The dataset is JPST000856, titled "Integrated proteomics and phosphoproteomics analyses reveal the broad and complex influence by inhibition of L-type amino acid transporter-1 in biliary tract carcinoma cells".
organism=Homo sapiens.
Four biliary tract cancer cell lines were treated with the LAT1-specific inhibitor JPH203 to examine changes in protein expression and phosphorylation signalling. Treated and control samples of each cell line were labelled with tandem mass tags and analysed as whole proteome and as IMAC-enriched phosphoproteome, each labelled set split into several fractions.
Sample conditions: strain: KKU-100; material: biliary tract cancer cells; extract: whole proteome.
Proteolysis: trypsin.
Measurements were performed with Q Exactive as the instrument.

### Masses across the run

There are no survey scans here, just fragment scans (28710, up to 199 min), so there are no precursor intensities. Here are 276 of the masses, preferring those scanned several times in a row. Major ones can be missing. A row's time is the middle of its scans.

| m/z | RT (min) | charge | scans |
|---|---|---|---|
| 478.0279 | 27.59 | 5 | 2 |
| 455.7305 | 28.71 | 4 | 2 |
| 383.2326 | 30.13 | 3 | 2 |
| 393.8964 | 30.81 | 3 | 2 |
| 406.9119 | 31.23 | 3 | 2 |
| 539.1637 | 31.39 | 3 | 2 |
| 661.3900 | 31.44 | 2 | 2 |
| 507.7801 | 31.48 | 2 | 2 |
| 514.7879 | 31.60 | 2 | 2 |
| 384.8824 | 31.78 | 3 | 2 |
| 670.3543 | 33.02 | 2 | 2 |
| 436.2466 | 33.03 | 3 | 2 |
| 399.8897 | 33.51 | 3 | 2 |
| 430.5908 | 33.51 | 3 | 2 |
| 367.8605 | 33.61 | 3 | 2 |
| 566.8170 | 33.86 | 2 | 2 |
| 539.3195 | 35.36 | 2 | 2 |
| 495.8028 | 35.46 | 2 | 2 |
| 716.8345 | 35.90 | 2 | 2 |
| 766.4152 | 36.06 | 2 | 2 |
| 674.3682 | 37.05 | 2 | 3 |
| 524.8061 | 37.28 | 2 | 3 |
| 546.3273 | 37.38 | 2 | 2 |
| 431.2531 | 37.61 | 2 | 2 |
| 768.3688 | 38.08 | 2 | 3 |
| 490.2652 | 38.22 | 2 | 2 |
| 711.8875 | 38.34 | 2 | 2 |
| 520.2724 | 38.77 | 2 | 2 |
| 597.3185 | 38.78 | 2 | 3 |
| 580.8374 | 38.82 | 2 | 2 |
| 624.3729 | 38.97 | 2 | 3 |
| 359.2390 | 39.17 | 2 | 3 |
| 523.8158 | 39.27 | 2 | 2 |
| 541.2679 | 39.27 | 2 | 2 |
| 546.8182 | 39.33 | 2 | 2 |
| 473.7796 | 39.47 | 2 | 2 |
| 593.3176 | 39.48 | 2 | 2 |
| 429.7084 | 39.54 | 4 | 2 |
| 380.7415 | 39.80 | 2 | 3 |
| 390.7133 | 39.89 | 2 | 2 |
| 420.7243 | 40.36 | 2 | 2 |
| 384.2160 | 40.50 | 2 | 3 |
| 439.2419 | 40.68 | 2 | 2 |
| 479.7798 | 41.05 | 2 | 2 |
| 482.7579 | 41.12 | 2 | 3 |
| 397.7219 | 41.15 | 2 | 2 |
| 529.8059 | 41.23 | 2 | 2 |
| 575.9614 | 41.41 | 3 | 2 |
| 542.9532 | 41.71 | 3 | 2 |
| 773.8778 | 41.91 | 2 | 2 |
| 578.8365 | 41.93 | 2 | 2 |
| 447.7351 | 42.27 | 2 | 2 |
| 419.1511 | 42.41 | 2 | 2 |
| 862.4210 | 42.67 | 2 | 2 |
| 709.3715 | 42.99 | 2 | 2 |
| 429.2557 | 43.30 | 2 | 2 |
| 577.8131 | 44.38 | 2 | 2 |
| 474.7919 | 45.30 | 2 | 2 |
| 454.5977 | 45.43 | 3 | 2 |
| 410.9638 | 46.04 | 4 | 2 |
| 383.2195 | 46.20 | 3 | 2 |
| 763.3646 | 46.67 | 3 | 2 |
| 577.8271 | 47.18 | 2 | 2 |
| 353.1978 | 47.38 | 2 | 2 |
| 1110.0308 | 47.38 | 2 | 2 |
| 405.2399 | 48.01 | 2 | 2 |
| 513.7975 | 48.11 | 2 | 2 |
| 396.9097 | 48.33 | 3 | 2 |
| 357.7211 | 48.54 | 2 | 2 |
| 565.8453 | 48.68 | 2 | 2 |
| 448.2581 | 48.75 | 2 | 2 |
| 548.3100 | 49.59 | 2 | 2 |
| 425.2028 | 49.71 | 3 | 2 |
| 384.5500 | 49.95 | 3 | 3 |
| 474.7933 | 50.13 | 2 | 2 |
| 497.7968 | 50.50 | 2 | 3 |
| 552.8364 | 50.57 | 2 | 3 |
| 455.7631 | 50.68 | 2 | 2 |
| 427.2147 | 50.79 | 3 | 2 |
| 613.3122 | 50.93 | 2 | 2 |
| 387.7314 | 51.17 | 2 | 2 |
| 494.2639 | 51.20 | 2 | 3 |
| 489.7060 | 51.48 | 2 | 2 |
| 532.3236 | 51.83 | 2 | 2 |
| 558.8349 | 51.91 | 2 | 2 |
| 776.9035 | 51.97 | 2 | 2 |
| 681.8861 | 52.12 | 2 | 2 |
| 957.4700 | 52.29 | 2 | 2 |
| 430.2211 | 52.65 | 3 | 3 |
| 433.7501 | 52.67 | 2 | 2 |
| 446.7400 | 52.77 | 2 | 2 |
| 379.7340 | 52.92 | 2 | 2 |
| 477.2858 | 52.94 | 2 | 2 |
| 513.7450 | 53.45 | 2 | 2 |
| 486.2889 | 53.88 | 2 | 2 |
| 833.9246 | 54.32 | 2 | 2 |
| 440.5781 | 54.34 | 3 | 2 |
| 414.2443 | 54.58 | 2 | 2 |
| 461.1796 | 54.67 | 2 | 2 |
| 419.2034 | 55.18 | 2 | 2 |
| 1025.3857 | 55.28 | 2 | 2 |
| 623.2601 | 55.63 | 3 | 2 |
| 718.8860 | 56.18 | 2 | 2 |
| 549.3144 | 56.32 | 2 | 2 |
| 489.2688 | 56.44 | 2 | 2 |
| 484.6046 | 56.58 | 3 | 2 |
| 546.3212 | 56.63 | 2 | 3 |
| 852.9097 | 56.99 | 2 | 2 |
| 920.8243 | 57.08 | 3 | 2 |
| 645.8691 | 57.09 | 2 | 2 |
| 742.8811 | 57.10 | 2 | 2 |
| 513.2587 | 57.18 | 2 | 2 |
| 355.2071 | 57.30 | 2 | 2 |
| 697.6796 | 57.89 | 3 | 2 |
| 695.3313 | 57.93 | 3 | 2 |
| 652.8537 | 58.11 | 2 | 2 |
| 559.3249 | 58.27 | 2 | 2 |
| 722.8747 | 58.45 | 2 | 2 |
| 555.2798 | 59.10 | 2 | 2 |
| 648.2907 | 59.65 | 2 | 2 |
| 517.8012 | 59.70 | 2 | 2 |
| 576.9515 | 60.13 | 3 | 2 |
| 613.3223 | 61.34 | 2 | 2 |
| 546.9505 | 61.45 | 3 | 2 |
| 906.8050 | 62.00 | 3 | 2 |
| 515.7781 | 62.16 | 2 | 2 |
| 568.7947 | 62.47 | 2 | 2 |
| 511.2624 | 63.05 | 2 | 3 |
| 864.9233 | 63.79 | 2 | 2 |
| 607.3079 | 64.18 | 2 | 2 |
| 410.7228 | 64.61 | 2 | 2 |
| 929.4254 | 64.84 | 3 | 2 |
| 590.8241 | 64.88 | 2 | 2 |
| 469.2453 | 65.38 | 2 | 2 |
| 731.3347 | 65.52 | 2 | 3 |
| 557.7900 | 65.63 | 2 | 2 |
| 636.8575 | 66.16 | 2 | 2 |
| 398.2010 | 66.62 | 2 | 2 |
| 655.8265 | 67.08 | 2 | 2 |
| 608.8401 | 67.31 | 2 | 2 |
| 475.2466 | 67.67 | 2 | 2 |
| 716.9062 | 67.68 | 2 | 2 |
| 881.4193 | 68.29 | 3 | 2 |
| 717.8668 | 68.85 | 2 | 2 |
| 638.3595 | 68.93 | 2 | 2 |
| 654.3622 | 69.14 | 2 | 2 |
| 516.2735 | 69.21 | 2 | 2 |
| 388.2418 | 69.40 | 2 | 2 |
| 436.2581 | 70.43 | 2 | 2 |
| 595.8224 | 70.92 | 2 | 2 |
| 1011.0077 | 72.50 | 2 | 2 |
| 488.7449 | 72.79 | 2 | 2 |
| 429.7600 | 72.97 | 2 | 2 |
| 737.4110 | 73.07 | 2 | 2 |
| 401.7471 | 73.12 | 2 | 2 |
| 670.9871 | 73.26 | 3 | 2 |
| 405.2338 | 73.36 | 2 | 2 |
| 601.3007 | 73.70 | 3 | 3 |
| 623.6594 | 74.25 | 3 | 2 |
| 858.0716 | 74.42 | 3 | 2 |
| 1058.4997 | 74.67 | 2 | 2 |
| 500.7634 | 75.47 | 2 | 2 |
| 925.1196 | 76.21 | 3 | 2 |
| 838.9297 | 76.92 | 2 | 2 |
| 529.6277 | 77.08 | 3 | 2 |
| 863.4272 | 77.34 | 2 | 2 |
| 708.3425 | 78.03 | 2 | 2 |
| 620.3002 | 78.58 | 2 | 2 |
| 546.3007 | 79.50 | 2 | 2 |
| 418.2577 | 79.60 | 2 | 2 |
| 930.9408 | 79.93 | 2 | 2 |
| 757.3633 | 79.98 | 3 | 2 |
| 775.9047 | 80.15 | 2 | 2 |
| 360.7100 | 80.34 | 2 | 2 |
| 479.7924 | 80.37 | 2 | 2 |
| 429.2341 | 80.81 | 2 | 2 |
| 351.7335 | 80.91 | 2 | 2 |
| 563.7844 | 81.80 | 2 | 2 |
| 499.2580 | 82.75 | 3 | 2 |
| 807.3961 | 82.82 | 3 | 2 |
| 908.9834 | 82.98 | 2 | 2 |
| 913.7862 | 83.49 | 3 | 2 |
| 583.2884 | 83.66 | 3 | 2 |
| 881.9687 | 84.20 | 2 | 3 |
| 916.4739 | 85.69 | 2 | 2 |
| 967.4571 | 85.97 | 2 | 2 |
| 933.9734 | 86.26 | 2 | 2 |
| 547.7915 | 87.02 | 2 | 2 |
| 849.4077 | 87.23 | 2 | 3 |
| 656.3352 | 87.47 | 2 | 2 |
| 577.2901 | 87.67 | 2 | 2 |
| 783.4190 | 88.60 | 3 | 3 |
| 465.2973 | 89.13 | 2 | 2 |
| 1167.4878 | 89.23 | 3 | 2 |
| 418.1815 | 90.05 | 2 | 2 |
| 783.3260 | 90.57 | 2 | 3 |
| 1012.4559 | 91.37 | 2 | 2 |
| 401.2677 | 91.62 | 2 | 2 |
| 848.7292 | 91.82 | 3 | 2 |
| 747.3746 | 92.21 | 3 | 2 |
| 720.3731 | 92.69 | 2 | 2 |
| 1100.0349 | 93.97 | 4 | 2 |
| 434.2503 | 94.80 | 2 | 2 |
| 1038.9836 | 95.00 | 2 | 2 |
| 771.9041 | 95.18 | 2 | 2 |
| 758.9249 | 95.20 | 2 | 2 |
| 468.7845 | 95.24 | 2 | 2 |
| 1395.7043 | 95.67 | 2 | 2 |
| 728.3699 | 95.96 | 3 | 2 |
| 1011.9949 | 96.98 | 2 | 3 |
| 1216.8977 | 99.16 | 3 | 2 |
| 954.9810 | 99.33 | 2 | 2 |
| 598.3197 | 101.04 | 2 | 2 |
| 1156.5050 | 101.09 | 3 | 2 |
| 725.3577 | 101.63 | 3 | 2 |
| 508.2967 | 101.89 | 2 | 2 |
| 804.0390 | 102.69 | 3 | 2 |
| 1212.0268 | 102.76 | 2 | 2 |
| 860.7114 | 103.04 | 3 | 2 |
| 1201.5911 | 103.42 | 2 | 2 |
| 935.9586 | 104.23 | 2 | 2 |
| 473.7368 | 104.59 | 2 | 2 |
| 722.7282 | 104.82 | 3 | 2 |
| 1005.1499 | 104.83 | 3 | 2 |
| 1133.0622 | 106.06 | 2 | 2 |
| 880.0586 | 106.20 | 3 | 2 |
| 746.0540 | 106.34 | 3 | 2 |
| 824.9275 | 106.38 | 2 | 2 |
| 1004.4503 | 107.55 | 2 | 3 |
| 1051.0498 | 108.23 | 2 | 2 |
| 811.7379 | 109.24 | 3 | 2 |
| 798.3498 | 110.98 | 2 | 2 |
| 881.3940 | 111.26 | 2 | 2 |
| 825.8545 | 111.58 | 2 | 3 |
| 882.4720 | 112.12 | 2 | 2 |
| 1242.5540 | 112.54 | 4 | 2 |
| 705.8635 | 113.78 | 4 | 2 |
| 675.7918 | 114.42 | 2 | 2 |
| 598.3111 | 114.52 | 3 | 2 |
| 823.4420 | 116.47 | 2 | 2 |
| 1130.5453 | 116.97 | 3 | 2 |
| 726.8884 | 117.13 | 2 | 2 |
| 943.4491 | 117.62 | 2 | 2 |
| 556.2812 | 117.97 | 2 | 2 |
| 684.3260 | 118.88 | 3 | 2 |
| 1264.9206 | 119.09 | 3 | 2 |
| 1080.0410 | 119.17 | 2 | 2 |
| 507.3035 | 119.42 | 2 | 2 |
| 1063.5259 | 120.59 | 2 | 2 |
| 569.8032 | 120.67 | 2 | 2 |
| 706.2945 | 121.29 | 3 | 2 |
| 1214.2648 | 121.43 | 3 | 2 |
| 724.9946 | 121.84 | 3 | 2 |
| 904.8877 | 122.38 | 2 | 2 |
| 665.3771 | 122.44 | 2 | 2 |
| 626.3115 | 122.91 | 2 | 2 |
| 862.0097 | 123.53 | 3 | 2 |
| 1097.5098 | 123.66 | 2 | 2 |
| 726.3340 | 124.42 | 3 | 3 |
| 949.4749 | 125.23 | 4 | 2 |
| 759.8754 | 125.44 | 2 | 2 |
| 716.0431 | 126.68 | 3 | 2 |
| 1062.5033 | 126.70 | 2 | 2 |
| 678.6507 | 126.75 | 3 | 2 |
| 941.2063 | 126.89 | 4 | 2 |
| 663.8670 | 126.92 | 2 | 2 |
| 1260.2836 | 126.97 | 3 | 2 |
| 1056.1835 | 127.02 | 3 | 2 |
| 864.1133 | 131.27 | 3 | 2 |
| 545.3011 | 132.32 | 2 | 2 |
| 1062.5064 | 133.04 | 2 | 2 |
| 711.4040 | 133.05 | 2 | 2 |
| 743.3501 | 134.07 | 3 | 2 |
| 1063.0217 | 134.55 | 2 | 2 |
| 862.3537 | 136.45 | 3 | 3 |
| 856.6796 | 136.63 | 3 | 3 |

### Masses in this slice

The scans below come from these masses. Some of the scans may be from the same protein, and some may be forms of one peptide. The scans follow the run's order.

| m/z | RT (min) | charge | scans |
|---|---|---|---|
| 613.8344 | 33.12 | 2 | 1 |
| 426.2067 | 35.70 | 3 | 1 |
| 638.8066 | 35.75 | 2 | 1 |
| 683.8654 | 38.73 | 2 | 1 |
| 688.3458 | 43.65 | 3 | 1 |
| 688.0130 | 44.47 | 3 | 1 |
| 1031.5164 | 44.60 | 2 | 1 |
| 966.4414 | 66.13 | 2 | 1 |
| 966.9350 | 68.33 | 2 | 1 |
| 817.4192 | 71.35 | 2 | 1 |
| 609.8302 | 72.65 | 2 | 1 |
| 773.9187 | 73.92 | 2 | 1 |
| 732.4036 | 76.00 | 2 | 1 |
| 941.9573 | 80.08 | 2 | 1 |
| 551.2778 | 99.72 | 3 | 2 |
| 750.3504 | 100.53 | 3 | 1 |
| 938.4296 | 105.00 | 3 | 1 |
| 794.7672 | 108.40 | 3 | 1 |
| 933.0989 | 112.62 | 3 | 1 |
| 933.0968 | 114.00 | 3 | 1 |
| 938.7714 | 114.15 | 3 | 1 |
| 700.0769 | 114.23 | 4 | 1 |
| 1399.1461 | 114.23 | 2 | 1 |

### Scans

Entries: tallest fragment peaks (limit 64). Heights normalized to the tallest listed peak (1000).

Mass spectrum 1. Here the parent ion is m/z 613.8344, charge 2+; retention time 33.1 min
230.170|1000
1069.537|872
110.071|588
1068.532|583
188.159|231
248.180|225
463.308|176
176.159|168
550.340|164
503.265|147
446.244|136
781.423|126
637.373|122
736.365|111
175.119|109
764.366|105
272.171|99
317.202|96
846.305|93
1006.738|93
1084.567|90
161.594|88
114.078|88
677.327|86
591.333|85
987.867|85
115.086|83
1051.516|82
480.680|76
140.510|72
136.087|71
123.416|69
Fragment matches:
ion	m/z
intact tag	230.170
y2+	463.308
y3+	550.340
b3+	503.265
b2+	446.244
y6+	781.423
y4+	637.373
a6+	736.365
b6+	764.366
b1+	317.202
b5+	677.327
Candidate sequences:
1. (tmt)-SEGSSSSK(tmt)	99%

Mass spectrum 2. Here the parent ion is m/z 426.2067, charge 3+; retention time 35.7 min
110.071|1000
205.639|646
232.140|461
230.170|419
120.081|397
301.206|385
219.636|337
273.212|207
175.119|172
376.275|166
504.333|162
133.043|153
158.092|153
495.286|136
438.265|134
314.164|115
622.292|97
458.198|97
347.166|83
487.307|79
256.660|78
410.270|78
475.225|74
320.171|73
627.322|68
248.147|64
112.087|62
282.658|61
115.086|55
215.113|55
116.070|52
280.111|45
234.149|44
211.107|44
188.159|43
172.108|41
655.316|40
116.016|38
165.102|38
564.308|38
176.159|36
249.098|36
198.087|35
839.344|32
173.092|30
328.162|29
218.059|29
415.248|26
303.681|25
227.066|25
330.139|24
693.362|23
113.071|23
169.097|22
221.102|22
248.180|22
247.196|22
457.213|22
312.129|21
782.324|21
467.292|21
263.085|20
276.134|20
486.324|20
Fragment matches:
ion	m/z
H immonium	110.071
y2+	232.140
intact tag	230.170
F immonium	120.081
b1+	301.206
b2++	219.636
a1+	273.212
y1+	175.119
C(cam) immonium	133.043
y1-NH3+	158.092
b3+	495.286
b2+	438.265
y5+	622.292
y4-NH3+	458.198
y3+	347.166
a2+	410.270
y4+	475.225
a4+	627.322
b3++	248.147
R-NH3 immonium	112.087
y2-NH3+	215.113
b4+	655.316
y7+	839.344
b4++	328.162
int. GC(cam)	218.059
y3-NH3+	330.139
y4-H2O+	457.213
y6+	782.324
a3+	467.292
int. FQ	276.134
Candidate sequences:
1. (tmt)-AHGC(cam)FQDGR	99%

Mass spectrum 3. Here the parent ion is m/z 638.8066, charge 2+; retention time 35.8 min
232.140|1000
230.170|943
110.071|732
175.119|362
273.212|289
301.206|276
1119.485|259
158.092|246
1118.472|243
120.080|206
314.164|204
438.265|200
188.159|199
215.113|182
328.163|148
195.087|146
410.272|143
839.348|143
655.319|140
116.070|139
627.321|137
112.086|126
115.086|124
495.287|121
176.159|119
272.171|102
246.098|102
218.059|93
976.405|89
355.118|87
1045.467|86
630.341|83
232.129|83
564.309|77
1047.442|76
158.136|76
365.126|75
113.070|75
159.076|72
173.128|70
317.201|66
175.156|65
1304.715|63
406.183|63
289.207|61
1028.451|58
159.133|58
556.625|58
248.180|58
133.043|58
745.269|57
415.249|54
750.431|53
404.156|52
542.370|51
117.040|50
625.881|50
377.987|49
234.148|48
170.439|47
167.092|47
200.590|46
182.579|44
The same neutral mass as scan 2, in a different charge state and at about the same time. Recurring here: scan 2's b1+, b2+, b3+, b4+, b4++, y1+, y2+ and y7+.
Fragment matches:
ion	m/z
y2+	232.140
intact tag	230.170
H immonium	110.071
y1+	175.119
a1+	273.212
b1+	301.206
y1-NH3+	158.092
F immonium	120.080
b2+	438.265
y2-NH3+	215.113
b4++	328.163
int. HG	195.087
a2+	410.272
y7+	839.348
b4+	655.319
a4+	627.321
R-NH3 immonium	112.086
b3+	495.287
int. GC(cam)	218.059
y8+	976.405
int. HGC(cam)	355.118
b7+	1045.467
int. GC(cam)F	365.126
b7-NH3+	1028.451
C(cam) immonium	133.043
int. HG-CO	167.092
Candidate sequences:
1. (tmt)-AHGC(cam)FQDGR	99%

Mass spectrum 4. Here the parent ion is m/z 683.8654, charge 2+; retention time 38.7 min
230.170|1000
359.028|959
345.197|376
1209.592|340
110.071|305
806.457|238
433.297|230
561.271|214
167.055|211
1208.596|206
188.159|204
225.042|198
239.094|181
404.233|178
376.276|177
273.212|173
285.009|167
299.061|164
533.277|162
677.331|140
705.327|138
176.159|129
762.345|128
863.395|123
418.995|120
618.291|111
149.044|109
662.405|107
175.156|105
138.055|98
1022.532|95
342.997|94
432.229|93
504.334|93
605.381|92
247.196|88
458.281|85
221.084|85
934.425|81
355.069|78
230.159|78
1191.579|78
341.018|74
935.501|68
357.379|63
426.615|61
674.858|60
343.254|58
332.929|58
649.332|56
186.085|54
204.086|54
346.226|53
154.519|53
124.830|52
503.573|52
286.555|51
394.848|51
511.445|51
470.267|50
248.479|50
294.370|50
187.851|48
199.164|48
Fragment matches:
ion	m/z
intact tag	230.170
b1+	345.197
y7+	806.457
y2+	433.297
b3+	561.271
a2+	404.233
y1+	376.276
a3+	533.277
a5+	677.331
b5+	705.327
b6+	762.345
b7+	863.395
b4+	618.291
y5+	662.405
y9+	1022.532
b2+	432.229
y3+	504.334
y4+	605.381
b8+	934.425
y8+	935.501
parent-H2O++	674.858
Candidate sequences:
1. (tmt)-DSEGSGTAGK(tmt)	99%

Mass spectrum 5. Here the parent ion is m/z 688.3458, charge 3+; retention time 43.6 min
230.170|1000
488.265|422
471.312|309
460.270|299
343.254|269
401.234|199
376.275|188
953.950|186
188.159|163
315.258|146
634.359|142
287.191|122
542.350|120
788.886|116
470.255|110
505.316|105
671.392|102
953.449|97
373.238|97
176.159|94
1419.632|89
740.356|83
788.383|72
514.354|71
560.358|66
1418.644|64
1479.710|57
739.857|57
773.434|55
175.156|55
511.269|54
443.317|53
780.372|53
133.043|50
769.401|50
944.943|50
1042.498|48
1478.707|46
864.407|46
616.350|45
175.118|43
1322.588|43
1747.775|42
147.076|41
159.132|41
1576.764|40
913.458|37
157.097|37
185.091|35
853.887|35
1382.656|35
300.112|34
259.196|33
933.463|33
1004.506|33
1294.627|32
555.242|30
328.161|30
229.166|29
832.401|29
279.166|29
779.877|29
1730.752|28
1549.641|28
Fragment matches:
ion	m/z
intact tag	230.170
b3+	488.265
a3+	460.270
b2+	401.234
y1+	376.275
y3+	634.359
b1+	287.191
y12++ iso1	788.886
b3-H2O+	470.255
y2+	505.316
a2+	373.238
y11++ iso1	740.356
y12++	788.383
y11+ iso1	1479.710
y11++	739.857
y4-NH3+	773.434
y6++	511.269
C(cam) immonium	133.043
b6+	769.401
b9+	1042.498
y11+	1478.707
y3-H2O+	616.350
b8+	913.458
a1+	259.196
y5-NH3+	933.463
y6-NH3+	1004.506
y9+	1294.627
int. PPSSGE	555.242
y12-NH3++	779.877
Candidate sequences:
1. (tmt)-GNSPPSSGEAC(cam)REEK(tmt)	99%

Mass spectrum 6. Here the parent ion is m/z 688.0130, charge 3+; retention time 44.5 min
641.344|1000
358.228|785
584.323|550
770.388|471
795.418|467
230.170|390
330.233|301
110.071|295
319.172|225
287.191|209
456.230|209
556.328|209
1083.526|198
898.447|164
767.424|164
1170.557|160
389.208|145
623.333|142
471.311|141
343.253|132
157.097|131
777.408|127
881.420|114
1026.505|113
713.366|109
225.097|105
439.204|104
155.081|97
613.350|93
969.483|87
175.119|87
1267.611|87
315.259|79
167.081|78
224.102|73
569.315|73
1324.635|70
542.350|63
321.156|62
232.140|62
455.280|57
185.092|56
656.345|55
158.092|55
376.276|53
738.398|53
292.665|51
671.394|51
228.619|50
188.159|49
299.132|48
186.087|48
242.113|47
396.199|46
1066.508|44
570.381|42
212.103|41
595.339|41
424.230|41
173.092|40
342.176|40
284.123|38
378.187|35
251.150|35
Fragment matches:
ion	m/z
b5+	641.344
b2+	358.228
b4+	584.323
y8+	770.388
b7+	795.418
intact tag	230.170
a2+	330.233
H immonium	110.071
y3+	319.172
b1+	287.191
y4+	456.230
a4+	556.328
y12+	1083.526
y9+	898.447
a7+	767.424
y13+	1170.557
b5-H2O+	623.333
int. PS-CO	157.097
b7-H2O+	777.408
y9-NH3+	881.420
y11+	1026.505
y7+	713.366
int. HS	225.097
y4-NH3+	439.204
int. GP	155.081
a5+	613.350
y10+	969.483
y1+	175.119
y14+	1267.611
int. PS-H2O	167.081
int. GPS-H2O	224.102
y5+	569.315
y15+	1324.635
y2+	232.140
b3+	455.280
int. PS	185.092
y6+	656.345
y1-NH3+	158.092
b6+	738.398
y4++	228.619
int. GPSG	299.132
int. QG	186.087
int. GPS	242.113
y12-NH3+	1066.508
int. GPG	212.103
int. PEG	284.123
int. IH	251.150
Candidate sequences:
1. (tmt)-GAPEGPGPSGGAQGGSIHSGR	99%

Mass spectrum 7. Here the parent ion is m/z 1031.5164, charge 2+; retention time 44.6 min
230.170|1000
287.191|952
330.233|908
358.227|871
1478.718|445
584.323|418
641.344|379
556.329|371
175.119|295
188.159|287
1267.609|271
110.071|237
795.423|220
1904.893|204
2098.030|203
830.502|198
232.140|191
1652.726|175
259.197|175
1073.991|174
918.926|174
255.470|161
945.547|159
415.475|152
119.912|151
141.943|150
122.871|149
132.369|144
The same neutral mass as scan 6, at another charge and at about the same time. Recurring here: scan 6's b1+, b2+, b4+, b5+, b7+, y1+, y2+ and y14+.
Fragment matches:
ion	m/z
intact tag	230.170
b1+	287.191
a2+	330.233
b2+	358.227
y17+	1478.718
b4+	584.323
b5+	641.344
a4+	556.329
y1+	175.119
y14+	1267.609
H immonium	110.071
b7+	795.423
y2+	232.140
a1+	259.197
Candidate sequences:
1. (tmt)-GAPEGPGPSGGAQGGSIHSGR	90%

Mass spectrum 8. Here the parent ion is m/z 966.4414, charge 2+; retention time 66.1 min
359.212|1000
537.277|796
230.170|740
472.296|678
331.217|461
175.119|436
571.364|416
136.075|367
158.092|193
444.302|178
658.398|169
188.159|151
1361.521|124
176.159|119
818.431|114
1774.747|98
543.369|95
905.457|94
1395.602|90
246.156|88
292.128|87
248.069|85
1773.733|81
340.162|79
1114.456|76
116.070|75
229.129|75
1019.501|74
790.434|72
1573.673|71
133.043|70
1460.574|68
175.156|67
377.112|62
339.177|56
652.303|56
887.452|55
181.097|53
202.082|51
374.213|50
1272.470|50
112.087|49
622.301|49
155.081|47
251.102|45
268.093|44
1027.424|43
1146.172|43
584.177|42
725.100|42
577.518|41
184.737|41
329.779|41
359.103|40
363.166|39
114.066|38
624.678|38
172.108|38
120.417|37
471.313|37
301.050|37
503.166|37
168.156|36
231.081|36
Fragment matches:
ion	m/z
b1+	359.212
y4+	537.277
intact tag	230.170
b2+	472.296
a1+	331.217
y1+	175.119
b3+	571.364
Y immonium	136.075
y1-NH3+	158.092
a2+	444.302
b4+	658.398
y11+	1361.521
b5+	818.431
a3+	543.369
b6+	905.457
b10+	1395.602
y2+	246.156
int. YQ	292.128
int. SC(cam)	248.069
y9+	1114.456
y2-NH3+	229.129
b7+	1019.501
a5+	790.434
y13+	1573.673
C(cam) immonium	133.043
y12+	1460.574
int. C(cam)TD	377.112
y5+	652.303
b6-H2O+	887.452
int. SN	202.082
y3+	374.213
R-NH3 immonium	112.087
y8+	1027.424
int. C(cam)TD-H2O	359.103
int. YQA	363.166
Candidate sequences:
1. (tmt)-ELVSC(cam)SNC(cam)TDYQAR	99%

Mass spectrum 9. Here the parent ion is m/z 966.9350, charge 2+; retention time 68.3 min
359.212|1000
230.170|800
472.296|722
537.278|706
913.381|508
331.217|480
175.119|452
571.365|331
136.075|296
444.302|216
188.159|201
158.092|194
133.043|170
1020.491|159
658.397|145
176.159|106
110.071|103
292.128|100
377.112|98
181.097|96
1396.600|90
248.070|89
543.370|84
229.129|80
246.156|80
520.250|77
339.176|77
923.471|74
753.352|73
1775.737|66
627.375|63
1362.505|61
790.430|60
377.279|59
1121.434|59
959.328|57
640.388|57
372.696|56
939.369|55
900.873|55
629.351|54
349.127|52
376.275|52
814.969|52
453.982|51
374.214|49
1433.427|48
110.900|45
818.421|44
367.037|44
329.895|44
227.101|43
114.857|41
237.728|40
Against scan 8, this peptide measures about 0.99 Da heavier. Recurring here: that scan's b2+, b3+, b4+, b5+, y1+, y2+, y3+ and y4+. Moved by the same mass: scan 8's b7+ to 1020.491, b10+ to 1396.600, y11+ to 1362.505.
Fragment matches:
ion	m/z
b1+	359.212
intact tag	230.170
b2+	472.296
y4+	537.278
y7+	913.381
a1+	331.217
y1+	175.119
b3+	571.365
Y immonium	136.075
a2+	444.302
y1-NH3+	158.092
C(cam) immonium	133.043
b7+	1020.491
b4+	658.397
int. YQ	292.128
int. N(deam)C(cam)T	377.112
b10+	1396.600
int. SC(cam)	248.070
a3+	543.370
y2-NH3+	229.129
y2+	246.156
y4-NH3+	520.250
y6+	753.352
y11+	1362.505
a5+	790.430
b4-H2O+	640.388
y3+	374.214
b5+	818.421
Candidate sequences:
1. (tmt)-ELVSC(cam)SN(deam)C(cam)TDYQAR	99%

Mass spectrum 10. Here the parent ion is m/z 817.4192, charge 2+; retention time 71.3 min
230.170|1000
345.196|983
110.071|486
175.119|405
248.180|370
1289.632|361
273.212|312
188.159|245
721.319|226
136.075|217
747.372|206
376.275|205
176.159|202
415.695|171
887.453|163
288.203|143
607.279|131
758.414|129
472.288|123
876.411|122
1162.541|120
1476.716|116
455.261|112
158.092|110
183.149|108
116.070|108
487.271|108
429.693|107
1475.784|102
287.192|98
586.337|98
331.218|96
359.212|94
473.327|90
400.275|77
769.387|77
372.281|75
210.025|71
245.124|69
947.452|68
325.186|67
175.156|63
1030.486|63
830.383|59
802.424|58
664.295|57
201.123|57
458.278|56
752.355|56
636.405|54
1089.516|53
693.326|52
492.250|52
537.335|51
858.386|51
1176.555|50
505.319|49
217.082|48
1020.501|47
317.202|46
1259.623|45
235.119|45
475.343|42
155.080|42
Fragment matches:
ion	m/z
intact tag	230.170
b1+	345.196
y1+	175.119
y12+	1289.632
b5+	747.372
y8+	887.453
y7+	758.414
y4+	472.288
b6+	876.411
b9+	1162.541
y4-NH3+	455.261
y1-NH3+	158.092
y2-NH3+	245.124
b7+	947.452
int. NPI	325.186
b8-H2O+	1030.486
b2+	458.278
y10+	1089.516
y11+	1176.555
a1+	317.202
Candidate sequences:
1. (tmt)-N(deam)LSSDEATNPISR	90%

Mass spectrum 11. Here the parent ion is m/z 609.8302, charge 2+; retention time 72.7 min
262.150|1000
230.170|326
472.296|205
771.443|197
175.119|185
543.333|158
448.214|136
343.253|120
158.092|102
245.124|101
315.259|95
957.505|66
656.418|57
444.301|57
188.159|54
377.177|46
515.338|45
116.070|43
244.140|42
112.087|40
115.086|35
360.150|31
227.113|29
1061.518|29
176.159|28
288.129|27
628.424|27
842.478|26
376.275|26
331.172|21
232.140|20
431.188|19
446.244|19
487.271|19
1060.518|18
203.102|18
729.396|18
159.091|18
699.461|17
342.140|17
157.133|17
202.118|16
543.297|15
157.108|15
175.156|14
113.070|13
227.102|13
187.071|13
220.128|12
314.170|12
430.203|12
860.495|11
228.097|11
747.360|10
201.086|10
Fragment matches:
ion	m/z
y2+	262.150
intact tag	230.170
b2+	472.296
b5+	771.443
y1+	175.119
b3+	543.333
y4+	448.214
b1+	343.253
y1-NH3+	158.092
y2-NH3+	245.124
a1+	315.259
b7+	957.505
b4+	656.418
a2+	444.301
y3+	377.177
a3+	515.338
y2-H2O+	244.140
R-NH3 immonium	112.087
y3-NH3+	360.150
a4+	628.424
b6+	842.478
y4-NH3+	431.188
y1-H2O+	157.108
int. DA	187.071
int. EAL	314.170
y4-H2O+	430.203
y7+	747.360
int. EA	201.086
Candidate sequences:
1. (tmt)-LEALDAN(deam)SR	99%

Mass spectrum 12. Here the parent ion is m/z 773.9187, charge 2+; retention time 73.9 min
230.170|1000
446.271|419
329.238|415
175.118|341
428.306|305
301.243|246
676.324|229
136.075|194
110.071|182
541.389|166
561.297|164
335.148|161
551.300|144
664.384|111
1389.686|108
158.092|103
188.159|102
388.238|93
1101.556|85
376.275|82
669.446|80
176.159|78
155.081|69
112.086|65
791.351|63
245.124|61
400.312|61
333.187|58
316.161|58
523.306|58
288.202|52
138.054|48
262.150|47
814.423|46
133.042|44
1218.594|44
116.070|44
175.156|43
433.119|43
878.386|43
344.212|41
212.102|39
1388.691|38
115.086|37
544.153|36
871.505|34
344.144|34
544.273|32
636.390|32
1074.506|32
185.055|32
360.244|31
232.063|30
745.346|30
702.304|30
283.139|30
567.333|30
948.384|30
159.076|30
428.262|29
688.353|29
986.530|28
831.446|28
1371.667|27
Fragment matches:
ion	m/z
intact tag	230.170
y4+	446.271
b1+	329.238
y1+	175.118
b2+	428.306
a1+	301.243
y6+	676.324
b3+	541.389
y5+	561.297
y1-NH3+	158.092
b8+	1101.556
b4+	669.446
R-NH3 immonium	112.086
y7+	791.351
y2-NH3+	245.124
a2+	400.312
y3+	333.187
y3-NH3+	316.161
y2+	262.150
y11+	1218.594
int. SN(deam)DD	433.119
y8+	878.386
b6+	871.505
int. DDI	344.144
y5-NH3+	544.273
int. AS	159.076
y4-H2O+	428.262
b7+	986.530
Candidate sequences:
1. (tmt)-VVIQSN(deam)DDIASR	99%

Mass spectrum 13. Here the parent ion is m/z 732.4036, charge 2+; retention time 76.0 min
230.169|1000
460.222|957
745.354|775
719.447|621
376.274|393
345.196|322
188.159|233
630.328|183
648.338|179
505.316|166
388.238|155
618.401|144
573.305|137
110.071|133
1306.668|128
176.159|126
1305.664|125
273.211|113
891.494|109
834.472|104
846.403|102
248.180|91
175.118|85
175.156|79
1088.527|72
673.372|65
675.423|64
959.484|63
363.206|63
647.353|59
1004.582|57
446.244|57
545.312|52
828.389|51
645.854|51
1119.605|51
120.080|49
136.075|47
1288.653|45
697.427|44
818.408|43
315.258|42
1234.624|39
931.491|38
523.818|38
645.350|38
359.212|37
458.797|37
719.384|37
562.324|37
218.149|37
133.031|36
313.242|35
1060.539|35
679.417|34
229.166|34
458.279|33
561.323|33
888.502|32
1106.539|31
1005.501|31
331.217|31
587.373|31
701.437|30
Fragment matches:
ion	m/z
intact tag	230.169
b2+	460.222
b5+	745.354
y4+	719.447
y1+	376.274
b1+	345.196
b4+	630.328
y2+	505.316
y3+	618.401
b3+	573.305
y6+	891.494
y5+	834.472
b6+	846.403
b8+	1088.527
b7+	959.484
y7+	1004.582
a3+	545.312
b6-H2O+	828.389
y8+	1119.605
a6+	818.408
a7+	931.491
a8+	1060.539
y4-H2O+	701.437
Candidate sequences:
1. (tmt)-DDLGN(deam)TLEK(tmt)	99%

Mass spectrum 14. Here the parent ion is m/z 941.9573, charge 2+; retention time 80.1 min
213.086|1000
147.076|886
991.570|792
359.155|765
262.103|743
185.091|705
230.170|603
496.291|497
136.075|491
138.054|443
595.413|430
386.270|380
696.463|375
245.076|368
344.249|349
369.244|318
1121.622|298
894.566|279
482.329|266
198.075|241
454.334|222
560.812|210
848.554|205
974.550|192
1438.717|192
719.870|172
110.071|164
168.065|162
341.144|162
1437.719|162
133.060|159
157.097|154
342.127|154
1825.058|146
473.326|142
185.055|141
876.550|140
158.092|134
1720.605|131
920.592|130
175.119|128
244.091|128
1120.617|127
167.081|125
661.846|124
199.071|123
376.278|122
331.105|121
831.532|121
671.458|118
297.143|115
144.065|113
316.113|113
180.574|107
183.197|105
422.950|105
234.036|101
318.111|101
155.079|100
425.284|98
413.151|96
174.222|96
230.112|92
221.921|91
Fragment matches:
ion	m/z
int. PD	213.086
y1+	147.076
b6+	991.570
y3+	359.155
y2+	262.103
int. SP	185.091
intact tag	230.170
Y immonium	136.075
b3-NH3+	595.413
b1+	386.270
b4-NH3+	696.463
y2-NH3+	245.076
b2-NH3+	482.329
b7++	560.812
a5+	848.554
b6-NH3+	974.550
b10+ iso1	1438.717
y3-H2O+	341.144
b10+	1437.719
int. SP-CO	157.097
y3-NH3+	342.127
b5+	876.550
y2-H2O+	244.091
b7+	1120.617
int. SP-H2O	167.081
b9++	661.846
int. N(deam)EA	316.113
int. AMD	318.111
Candidate sequences:
1. (tmt)-RIITYN(deam)EAMDSPDQ	99%

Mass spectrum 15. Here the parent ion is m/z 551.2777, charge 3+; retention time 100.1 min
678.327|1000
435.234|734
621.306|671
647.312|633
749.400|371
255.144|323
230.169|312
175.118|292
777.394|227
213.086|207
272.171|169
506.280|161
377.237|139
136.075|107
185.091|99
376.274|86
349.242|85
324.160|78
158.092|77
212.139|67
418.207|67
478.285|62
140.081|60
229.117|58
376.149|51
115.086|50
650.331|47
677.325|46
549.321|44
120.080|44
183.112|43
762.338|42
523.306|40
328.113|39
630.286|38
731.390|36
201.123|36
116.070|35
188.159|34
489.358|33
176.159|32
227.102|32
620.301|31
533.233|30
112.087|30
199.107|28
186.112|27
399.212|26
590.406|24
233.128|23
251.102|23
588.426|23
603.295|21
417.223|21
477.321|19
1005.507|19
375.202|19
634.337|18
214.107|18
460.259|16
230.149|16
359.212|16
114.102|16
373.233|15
Fragment matches:
ion	m/z
b4+	678.327
y3+	435.234
b3+	621.306
y5+	647.312
a5+	749.400
y2-NH3+	255.144
intact tag	230.169
y1+	175.118
b5+	777.394
int. DP	213.086
y2+	272.171
b2+	506.280
b1+	377.237
Y immonium	136.075
int. DP-CO	185.091
a1+	349.242
y5++	324.160
y1-NH3+	158.092
y3-NH3+	418.207
a2+	478.285
int. LD	229.117
int. PDY	376.149
a4+	650.331
F immonium	120.080
y6+	762.338
int. DPD	328.113
y5-NH3+	630.286
int. LD-CO	201.123
y4-NH3+	533.233
R-NH3 immonium	112.087
b3-H2O+	603.295
y3-H2O+	417.223
b7+	1005.507
Candidate sequences:
1. (tmt)-FEDGVLDPDYPR	99%

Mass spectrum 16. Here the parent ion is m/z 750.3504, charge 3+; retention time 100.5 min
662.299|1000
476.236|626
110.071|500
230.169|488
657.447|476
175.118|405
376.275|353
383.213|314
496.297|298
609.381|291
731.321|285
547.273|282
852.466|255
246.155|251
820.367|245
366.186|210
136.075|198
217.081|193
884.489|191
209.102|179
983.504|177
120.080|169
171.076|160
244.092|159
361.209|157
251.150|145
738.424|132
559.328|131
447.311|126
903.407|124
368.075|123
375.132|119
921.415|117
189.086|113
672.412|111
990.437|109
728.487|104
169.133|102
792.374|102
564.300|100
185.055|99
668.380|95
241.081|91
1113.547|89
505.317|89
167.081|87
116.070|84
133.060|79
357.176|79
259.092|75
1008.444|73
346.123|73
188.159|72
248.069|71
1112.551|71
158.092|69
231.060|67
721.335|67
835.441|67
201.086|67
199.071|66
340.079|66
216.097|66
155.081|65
Fragment matches:
ion	m/z
b4+	662.299
b2+	476.236
H immonium	110.071
intact tag	230.169
y1+	175.118
y3+	383.213
y4+	496.297
y5+	609.381
b5-H2O+	731.321
b3+	547.273
y7+	852.466
y2+	246.155
b6+	820.367
y3-NH3+	366.186
int. SE	217.081
int. HA	209.102
y8+	983.504
int. TS-H2O	171.076
int. NE	244.092
b1+	361.209
int. IH	251.150
y6+	738.424
b7-H2O+	903.407
int. EMN	375.132
b7+	921.415
int. TS	189.086
b8-H2O+	990.437
a6+	792.374
int. EE-H2O	241.081
y9+ iso1	1113.547
int. NEI	357.176
int. EE	259.092
b8+	1008.444
int. SEE	346.123
y9+	1112.551
y1-NH3+	158.092
y7-NH3+	835.441
int. SE-H2O	199.071
int. NE-CO	216.097
Candidate sequences:
1. (tmt)-MDAN(deam)SATSEEMNEIIHAR	99%

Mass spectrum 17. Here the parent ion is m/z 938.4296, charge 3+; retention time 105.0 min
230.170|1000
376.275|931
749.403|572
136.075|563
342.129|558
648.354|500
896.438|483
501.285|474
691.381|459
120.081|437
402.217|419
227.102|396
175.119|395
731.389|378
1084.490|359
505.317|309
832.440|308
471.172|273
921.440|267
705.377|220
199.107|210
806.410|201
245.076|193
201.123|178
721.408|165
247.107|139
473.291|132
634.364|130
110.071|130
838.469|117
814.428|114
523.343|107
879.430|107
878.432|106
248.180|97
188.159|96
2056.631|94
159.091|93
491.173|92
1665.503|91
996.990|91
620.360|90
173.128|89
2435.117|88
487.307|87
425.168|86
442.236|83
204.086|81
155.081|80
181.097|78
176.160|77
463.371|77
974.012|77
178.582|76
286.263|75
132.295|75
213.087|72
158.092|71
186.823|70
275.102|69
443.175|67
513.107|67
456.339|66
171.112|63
Fragment matches:
ion	m/z
intact tag	230.170
y1+	376.275
b5+	749.403
Y immonium	136.075
int. PED	342.129
b4+	648.354
b6+	896.438
b3+	501.285
y4+	691.381
F immonium	120.081
b2+	402.217
int. PE	227.102
b5-H2O+	731.389
y7+	1084.490
y2+	505.317
b6-CH4SO+	832.440
int. PEDE	471.172
y6+	921.440
int. PE-CO	199.107
y5+	806.410
int. ED	245.076
int. TV	201.123
a5+	721.408
a3+	473.291
y3+	634.364
b6-H2O+ iso1	879.430
b6-H2O+	878.432
a4+	620.360
int. TV-CO	173.128
y2-H2O+	487.307
Candidate sequences:
1. (tmt)-GDVFTM(ox)PEDEYTVYDDGEEK(tmt)	99%

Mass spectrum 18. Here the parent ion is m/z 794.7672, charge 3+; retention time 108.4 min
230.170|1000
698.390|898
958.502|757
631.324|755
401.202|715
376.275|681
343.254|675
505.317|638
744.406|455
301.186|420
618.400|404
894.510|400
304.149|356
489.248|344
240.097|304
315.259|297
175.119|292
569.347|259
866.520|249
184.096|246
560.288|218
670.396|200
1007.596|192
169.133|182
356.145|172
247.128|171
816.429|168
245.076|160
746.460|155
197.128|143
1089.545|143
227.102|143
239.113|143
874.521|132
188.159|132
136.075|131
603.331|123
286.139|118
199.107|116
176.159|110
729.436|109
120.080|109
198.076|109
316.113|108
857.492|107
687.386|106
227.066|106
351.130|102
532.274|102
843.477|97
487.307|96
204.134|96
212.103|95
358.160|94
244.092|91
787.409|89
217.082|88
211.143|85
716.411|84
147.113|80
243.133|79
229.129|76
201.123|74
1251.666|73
Fragment matches:
ion	m/z
intact tag	230.170
b4+	698.390
y1+	376.275
b1+	343.254
y2+	505.317
y3+	618.400
b6+	894.510
a1+	315.259
b3+	569.347
a6+	866.520
a4+	670.396
b7+	1007.596
int. PEE	356.145
y4+	746.460
y5+	874.521
y4-NH3+	729.436
y5-NH3+	857.492
y2-H2O+	487.307
int. LED	358.160
b9+	1251.666
Candidate sequences:
1. (tmt)-LPEEPVLEDEQQQLEK(tmt)	99%

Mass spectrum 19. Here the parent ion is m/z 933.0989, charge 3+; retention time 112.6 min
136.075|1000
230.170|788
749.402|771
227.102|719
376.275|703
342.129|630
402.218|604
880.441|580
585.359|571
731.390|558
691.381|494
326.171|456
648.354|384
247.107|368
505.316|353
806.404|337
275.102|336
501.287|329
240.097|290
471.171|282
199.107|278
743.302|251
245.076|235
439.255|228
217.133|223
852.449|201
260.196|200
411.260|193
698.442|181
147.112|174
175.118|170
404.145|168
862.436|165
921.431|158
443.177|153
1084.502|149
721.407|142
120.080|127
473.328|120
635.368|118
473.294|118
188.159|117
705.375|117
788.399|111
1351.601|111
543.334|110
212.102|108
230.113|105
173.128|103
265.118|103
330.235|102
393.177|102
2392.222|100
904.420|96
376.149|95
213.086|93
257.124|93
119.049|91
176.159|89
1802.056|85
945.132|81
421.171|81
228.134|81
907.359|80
Against scan 17, the neutral mass is about 15.99 Da lighter. Recurring here: scan 17's b4+, b5+, y1+, y2+, y4+, y5+, y6+ and y7+. Moved by the same mass: that scan's b6+ to 880.441.
Fragment matches:
ion	m/z
Y immonium	136.075
intact tag	230.170
b5+	749.402
int. PE	227.102
y1+	376.275
int. PED	342.129
b2+	402.218
b6+	880.441
b5-H2O+	731.390
y4+	691.381
b4+	648.354
int. YT-H2O	247.107
y2+	505.316
y5+	806.404
b3+	501.287
int. PEDE	471.171
int. PE-CO	199.107
int. ED	245.076
a6+	852.449
b6-H2O+	862.436
y6+	921.431
y7+	1084.502
a5+	721.407
F immonium	120.080
a3+	473.294
y5-H2O+	788.399
int. YT	265.118
Candidate sequences:
1. (tmt)-GDVFTMPEDEYTVYDDGEEK(tmt)	99%

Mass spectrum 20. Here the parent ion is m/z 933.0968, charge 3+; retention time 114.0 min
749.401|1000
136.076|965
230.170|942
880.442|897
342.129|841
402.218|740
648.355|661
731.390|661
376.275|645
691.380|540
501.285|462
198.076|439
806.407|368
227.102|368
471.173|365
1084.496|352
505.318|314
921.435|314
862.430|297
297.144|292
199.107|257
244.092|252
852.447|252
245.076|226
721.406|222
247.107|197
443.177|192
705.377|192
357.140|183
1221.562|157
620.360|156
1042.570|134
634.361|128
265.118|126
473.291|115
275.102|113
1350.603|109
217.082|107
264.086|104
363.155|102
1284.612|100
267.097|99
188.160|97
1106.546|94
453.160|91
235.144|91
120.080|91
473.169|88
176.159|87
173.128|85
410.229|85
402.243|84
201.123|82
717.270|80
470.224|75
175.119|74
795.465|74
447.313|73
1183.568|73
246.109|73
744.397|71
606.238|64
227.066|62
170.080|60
Same precursor as scan 19. Shared peaks include that scan's b5+, b6+, y1+, y2+, y4+, y5+, y6+ and y7+.
Fragment matches:
ion	m/z
b5+	749.401
Y immonium	136.076
intact tag	230.170
b6+	880.442
int. PED	342.129
b2+	402.218
b4+	648.355
b5-H2O+	731.390
y1+	376.275
y4+	691.380
b3+	501.285
y5+	806.407
int. PE	227.102
int. PEDE	471.173
y7+	1084.496
y2+	505.318
y6+	921.435
b6-H2O+	862.430
int. PE-CO	199.107
a6+	852.447
int. ED	245.076
a5+	721.406
int. YT-H2O	247.107
b9+	1221.562
a4+	620.360
y3+	634.361
int. YT	265.118
a3+	473.291
b10+	1350.603
int. ED-CO	217.082
y9+	1284.612
b8+	1106.546
F immonium	120.080
int. MPED	473.169
int. TV-CO	173.128
int. TV	201.123
y8+	1183.568
int. ED-H2O	227.066
Candidate sequences:
1. (tmt)-GDVFTMPEDEYTVYDDGEEK(tmt)	99%

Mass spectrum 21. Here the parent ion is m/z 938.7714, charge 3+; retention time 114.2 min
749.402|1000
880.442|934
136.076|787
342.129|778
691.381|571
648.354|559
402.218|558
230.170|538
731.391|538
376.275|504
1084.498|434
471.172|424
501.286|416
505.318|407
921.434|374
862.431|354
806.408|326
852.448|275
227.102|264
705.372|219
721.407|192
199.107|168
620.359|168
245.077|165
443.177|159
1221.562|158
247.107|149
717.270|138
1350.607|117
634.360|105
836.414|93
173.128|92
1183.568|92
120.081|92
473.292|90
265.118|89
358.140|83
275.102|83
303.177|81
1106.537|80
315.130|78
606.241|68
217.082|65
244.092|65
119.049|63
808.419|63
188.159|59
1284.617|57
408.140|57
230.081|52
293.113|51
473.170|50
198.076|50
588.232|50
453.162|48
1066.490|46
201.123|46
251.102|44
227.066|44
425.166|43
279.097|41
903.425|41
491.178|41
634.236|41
Fragment matches:
ion	m/z
b5+	749.402
b6+	880.442
Y immonium	136.076
y4+	691.381
b4+	648.354
b2+	402.218
intact tag	230.170
b5-H2O+	731.391
y1+	376.275
y7+	1084.498
b3+	501.286
y2+	505.318
y6+	921.434
b6-H2O+	862.431
y5+	806.408
a6+	852.448
a5+	721.407
a4+	620.359
int. ED	245.077
int. YT-H2O	247.107
y3+	634.360
int. TV-CO	173.128
y8+	1183.568
F immonium	120.081
a3+	473.292
int. YT	265.118
int. EY-H2O	275.102
int. ED-CO	217.082
y9+	1284.617
int. DEY	408.140
int. EY	293.113
y7-H2O+	1066.490
int. TV	201.123
int. YD-CO	251.102
int. ED-H2O	227.066
int. YD	279.097
y6-H2O+	903.425
Candidate sequences:
1. (tmt)-GDVFTMP(ox)EDEYTVYDDGEEK(tmt) via the M+1 peak	90%

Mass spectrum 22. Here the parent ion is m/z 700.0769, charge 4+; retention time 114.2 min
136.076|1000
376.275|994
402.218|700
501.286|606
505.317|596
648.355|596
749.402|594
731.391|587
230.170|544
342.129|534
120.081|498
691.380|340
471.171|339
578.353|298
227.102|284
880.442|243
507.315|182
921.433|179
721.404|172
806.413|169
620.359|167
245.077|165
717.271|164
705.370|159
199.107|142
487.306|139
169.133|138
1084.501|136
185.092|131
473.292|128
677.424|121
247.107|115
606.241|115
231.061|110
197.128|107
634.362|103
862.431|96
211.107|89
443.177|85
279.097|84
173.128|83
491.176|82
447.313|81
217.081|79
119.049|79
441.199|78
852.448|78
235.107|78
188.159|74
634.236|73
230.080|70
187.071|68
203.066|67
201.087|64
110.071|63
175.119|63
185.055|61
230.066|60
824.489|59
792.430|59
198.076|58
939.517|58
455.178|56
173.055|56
The same neutral mass as scan 19, at another charge, but 2 min later. Shared peaks include scan 19's b5+, b6+, y1+, y2+, y4+, y5+, y6+ and y7+.
Fragment matches:
ion	m/z
Y immonium	136.076
y1+	376.275
b2+	402.218
b3+	501.286
y2+	505.317
b4+	648.355
b5+	749.402
b5-H2O+	731.391
intact tag	230.170
int. PED	342.129
F immonium	120.081
y4+	691.380
int. PEDE	471.171
int. PE	227.102
b6+	880.442
y6+	921.433
a5+	721.404
y5+	806.413
a4+	620.359
int. ED	245.077
int. PE-CO	199.107
y2-H2O+	487.306
y7+	1084.501
a3+	473.292
int. DD	231.061
y3+	634.362
b6-H2O+	862.431
int. YD	279.097
int. ED-CO	217.081
a6+	852.448
int. PEDEY	634.236
int. GE	187.071
int. DD-CO	203.066
int. DG	173.055
Candidate sequences:
1. (tmt)-GDVFTMPEDEYTVYDDGEEK(tmt)	99%

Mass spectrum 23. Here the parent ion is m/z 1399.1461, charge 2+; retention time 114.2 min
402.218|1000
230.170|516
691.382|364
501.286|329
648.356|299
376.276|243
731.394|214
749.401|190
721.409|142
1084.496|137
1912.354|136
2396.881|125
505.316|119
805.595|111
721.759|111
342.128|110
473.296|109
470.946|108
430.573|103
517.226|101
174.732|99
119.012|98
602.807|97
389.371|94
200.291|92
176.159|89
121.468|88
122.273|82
The same neutral mass as scan 22, at another charge and at about the same time. Recurring here: that scan's b2+, b3+, b4+, b5+, y1+, y2+, y4+ and y7+.
Fragment matches:
ion	m/z
b2+	402.218
intact tag	230.170
y4+	691.382
b3+	501.286
b4+	648.356
y1+	376.276
b5-H2O+	731.394
b5+	749.401
a5+	721.409
y7+	1084.496
y2+	505.316
int. PED	342.128
a3+	473.296
Candidate sequences:
1. (tmt)-GDVFTMPEDEYTVYDDGEEK(tmt)	90%

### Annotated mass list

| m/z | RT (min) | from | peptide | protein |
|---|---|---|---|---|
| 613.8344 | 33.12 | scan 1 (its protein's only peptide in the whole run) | (tmt)-SEGSSSSK(tmt) | MED1 (rests on one peptide) |
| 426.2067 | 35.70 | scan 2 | (tmt)-AHGC(cam)FQDGR | IRF2BPL |
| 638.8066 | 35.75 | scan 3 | (tmt)-AHGC(cam)FQDGR | IRF2BPL |
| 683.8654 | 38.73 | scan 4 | (tmt)-DSEGSGTAGK(tmt) | ITSN1 |
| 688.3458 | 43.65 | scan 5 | (tmt)-GNSPPSSGEAC(cam)REEK(tmt) | NAA10 |
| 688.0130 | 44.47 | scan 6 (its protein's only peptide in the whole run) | (tmt)-GAPEGPGPSGGAQGGSIHSGR | SRXN1 (rests on one peptide) |
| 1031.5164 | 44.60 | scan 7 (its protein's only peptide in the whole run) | (tmt)-GAPEGPGPSGGAQGGSIHSGR | SRXN1 (rests on one peptide) |
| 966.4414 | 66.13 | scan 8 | (tmt)-ELVSC(cam)SNC(cam)TDYQAR | SARS1 |
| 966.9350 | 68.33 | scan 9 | (tmt)-ELVSC(cam)SN(deam)C(cam)TDYQAR | SARS1 |
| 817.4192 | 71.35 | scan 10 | (tmt)-N(deam)LSSDEATNPISR | NUFIP2 |
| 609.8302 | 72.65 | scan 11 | (tmt)-LEALDAN(deam)SR | CLTA |
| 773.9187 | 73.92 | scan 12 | (tmt)-VVIQSN(deam)DDIASR | USP9X |
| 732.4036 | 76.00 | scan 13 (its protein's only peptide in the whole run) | (tmt)-DDLGN(deam)TLEK(tmt) | MACROH2A1 (rests on one peptide) |
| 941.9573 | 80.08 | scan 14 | (tmt)-RIITYN(deam)EAMDSPDQ | NUFIP2 |
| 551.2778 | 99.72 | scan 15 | (tmt)-FEDGVLDPDYPR | VTN |
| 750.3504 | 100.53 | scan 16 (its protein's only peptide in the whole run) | (tmt)-MDAN(deam)SATSEEMNEIIHAR | ORC3 (rests on one peptide) |
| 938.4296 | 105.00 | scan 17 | (tmt)-GDVFTM(ox)PEDEYTVYDDGEEK(tmt) | VTN |
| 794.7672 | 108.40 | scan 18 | (tmt)-LPEEPVLEDEQQQLEK(tmt) | ITSN1 |
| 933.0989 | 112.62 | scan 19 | (tmt)-GDVFTMPEDEYTVYDDGEEK(tmt) | VTN |
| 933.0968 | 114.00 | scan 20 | (tmt)-GDVFTMPEDEYTVYDDGEEK(tmt) | VTN |
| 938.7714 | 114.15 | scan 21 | (tmt)-GDVFTMP(ox)EDEYTVYDDGEEK(tmt) via the M+1 peak | VTN |
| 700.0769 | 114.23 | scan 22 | (tmt)-GDVFTMPEDEYTVYDDGEEK(tmt) | VTN |
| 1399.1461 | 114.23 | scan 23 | (tmt)-GDVFTMPEDEYTVYDDGEEK(tmt) | VTN |

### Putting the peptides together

- Scans 4 and 18: 2 peptides of Intersectin-1 (ITSN1, Q15811). These scans cover residues 329-344 and 1059-1068 of its 1721 residues.
- Scans 10 and 14: 2 peptides of FMR1-interacting protein NUFIP2 (NUFIP2, Q7Z417). These scans cover residues 110-122 and 682-695 of its 695 residues.
- Scans 15, 17, 19, 20, 21, 22 and 23: 2 peptides of Vitronectin (VTN, P04004). These scans cover residues 65-84 and 230-241 of its 478 residues.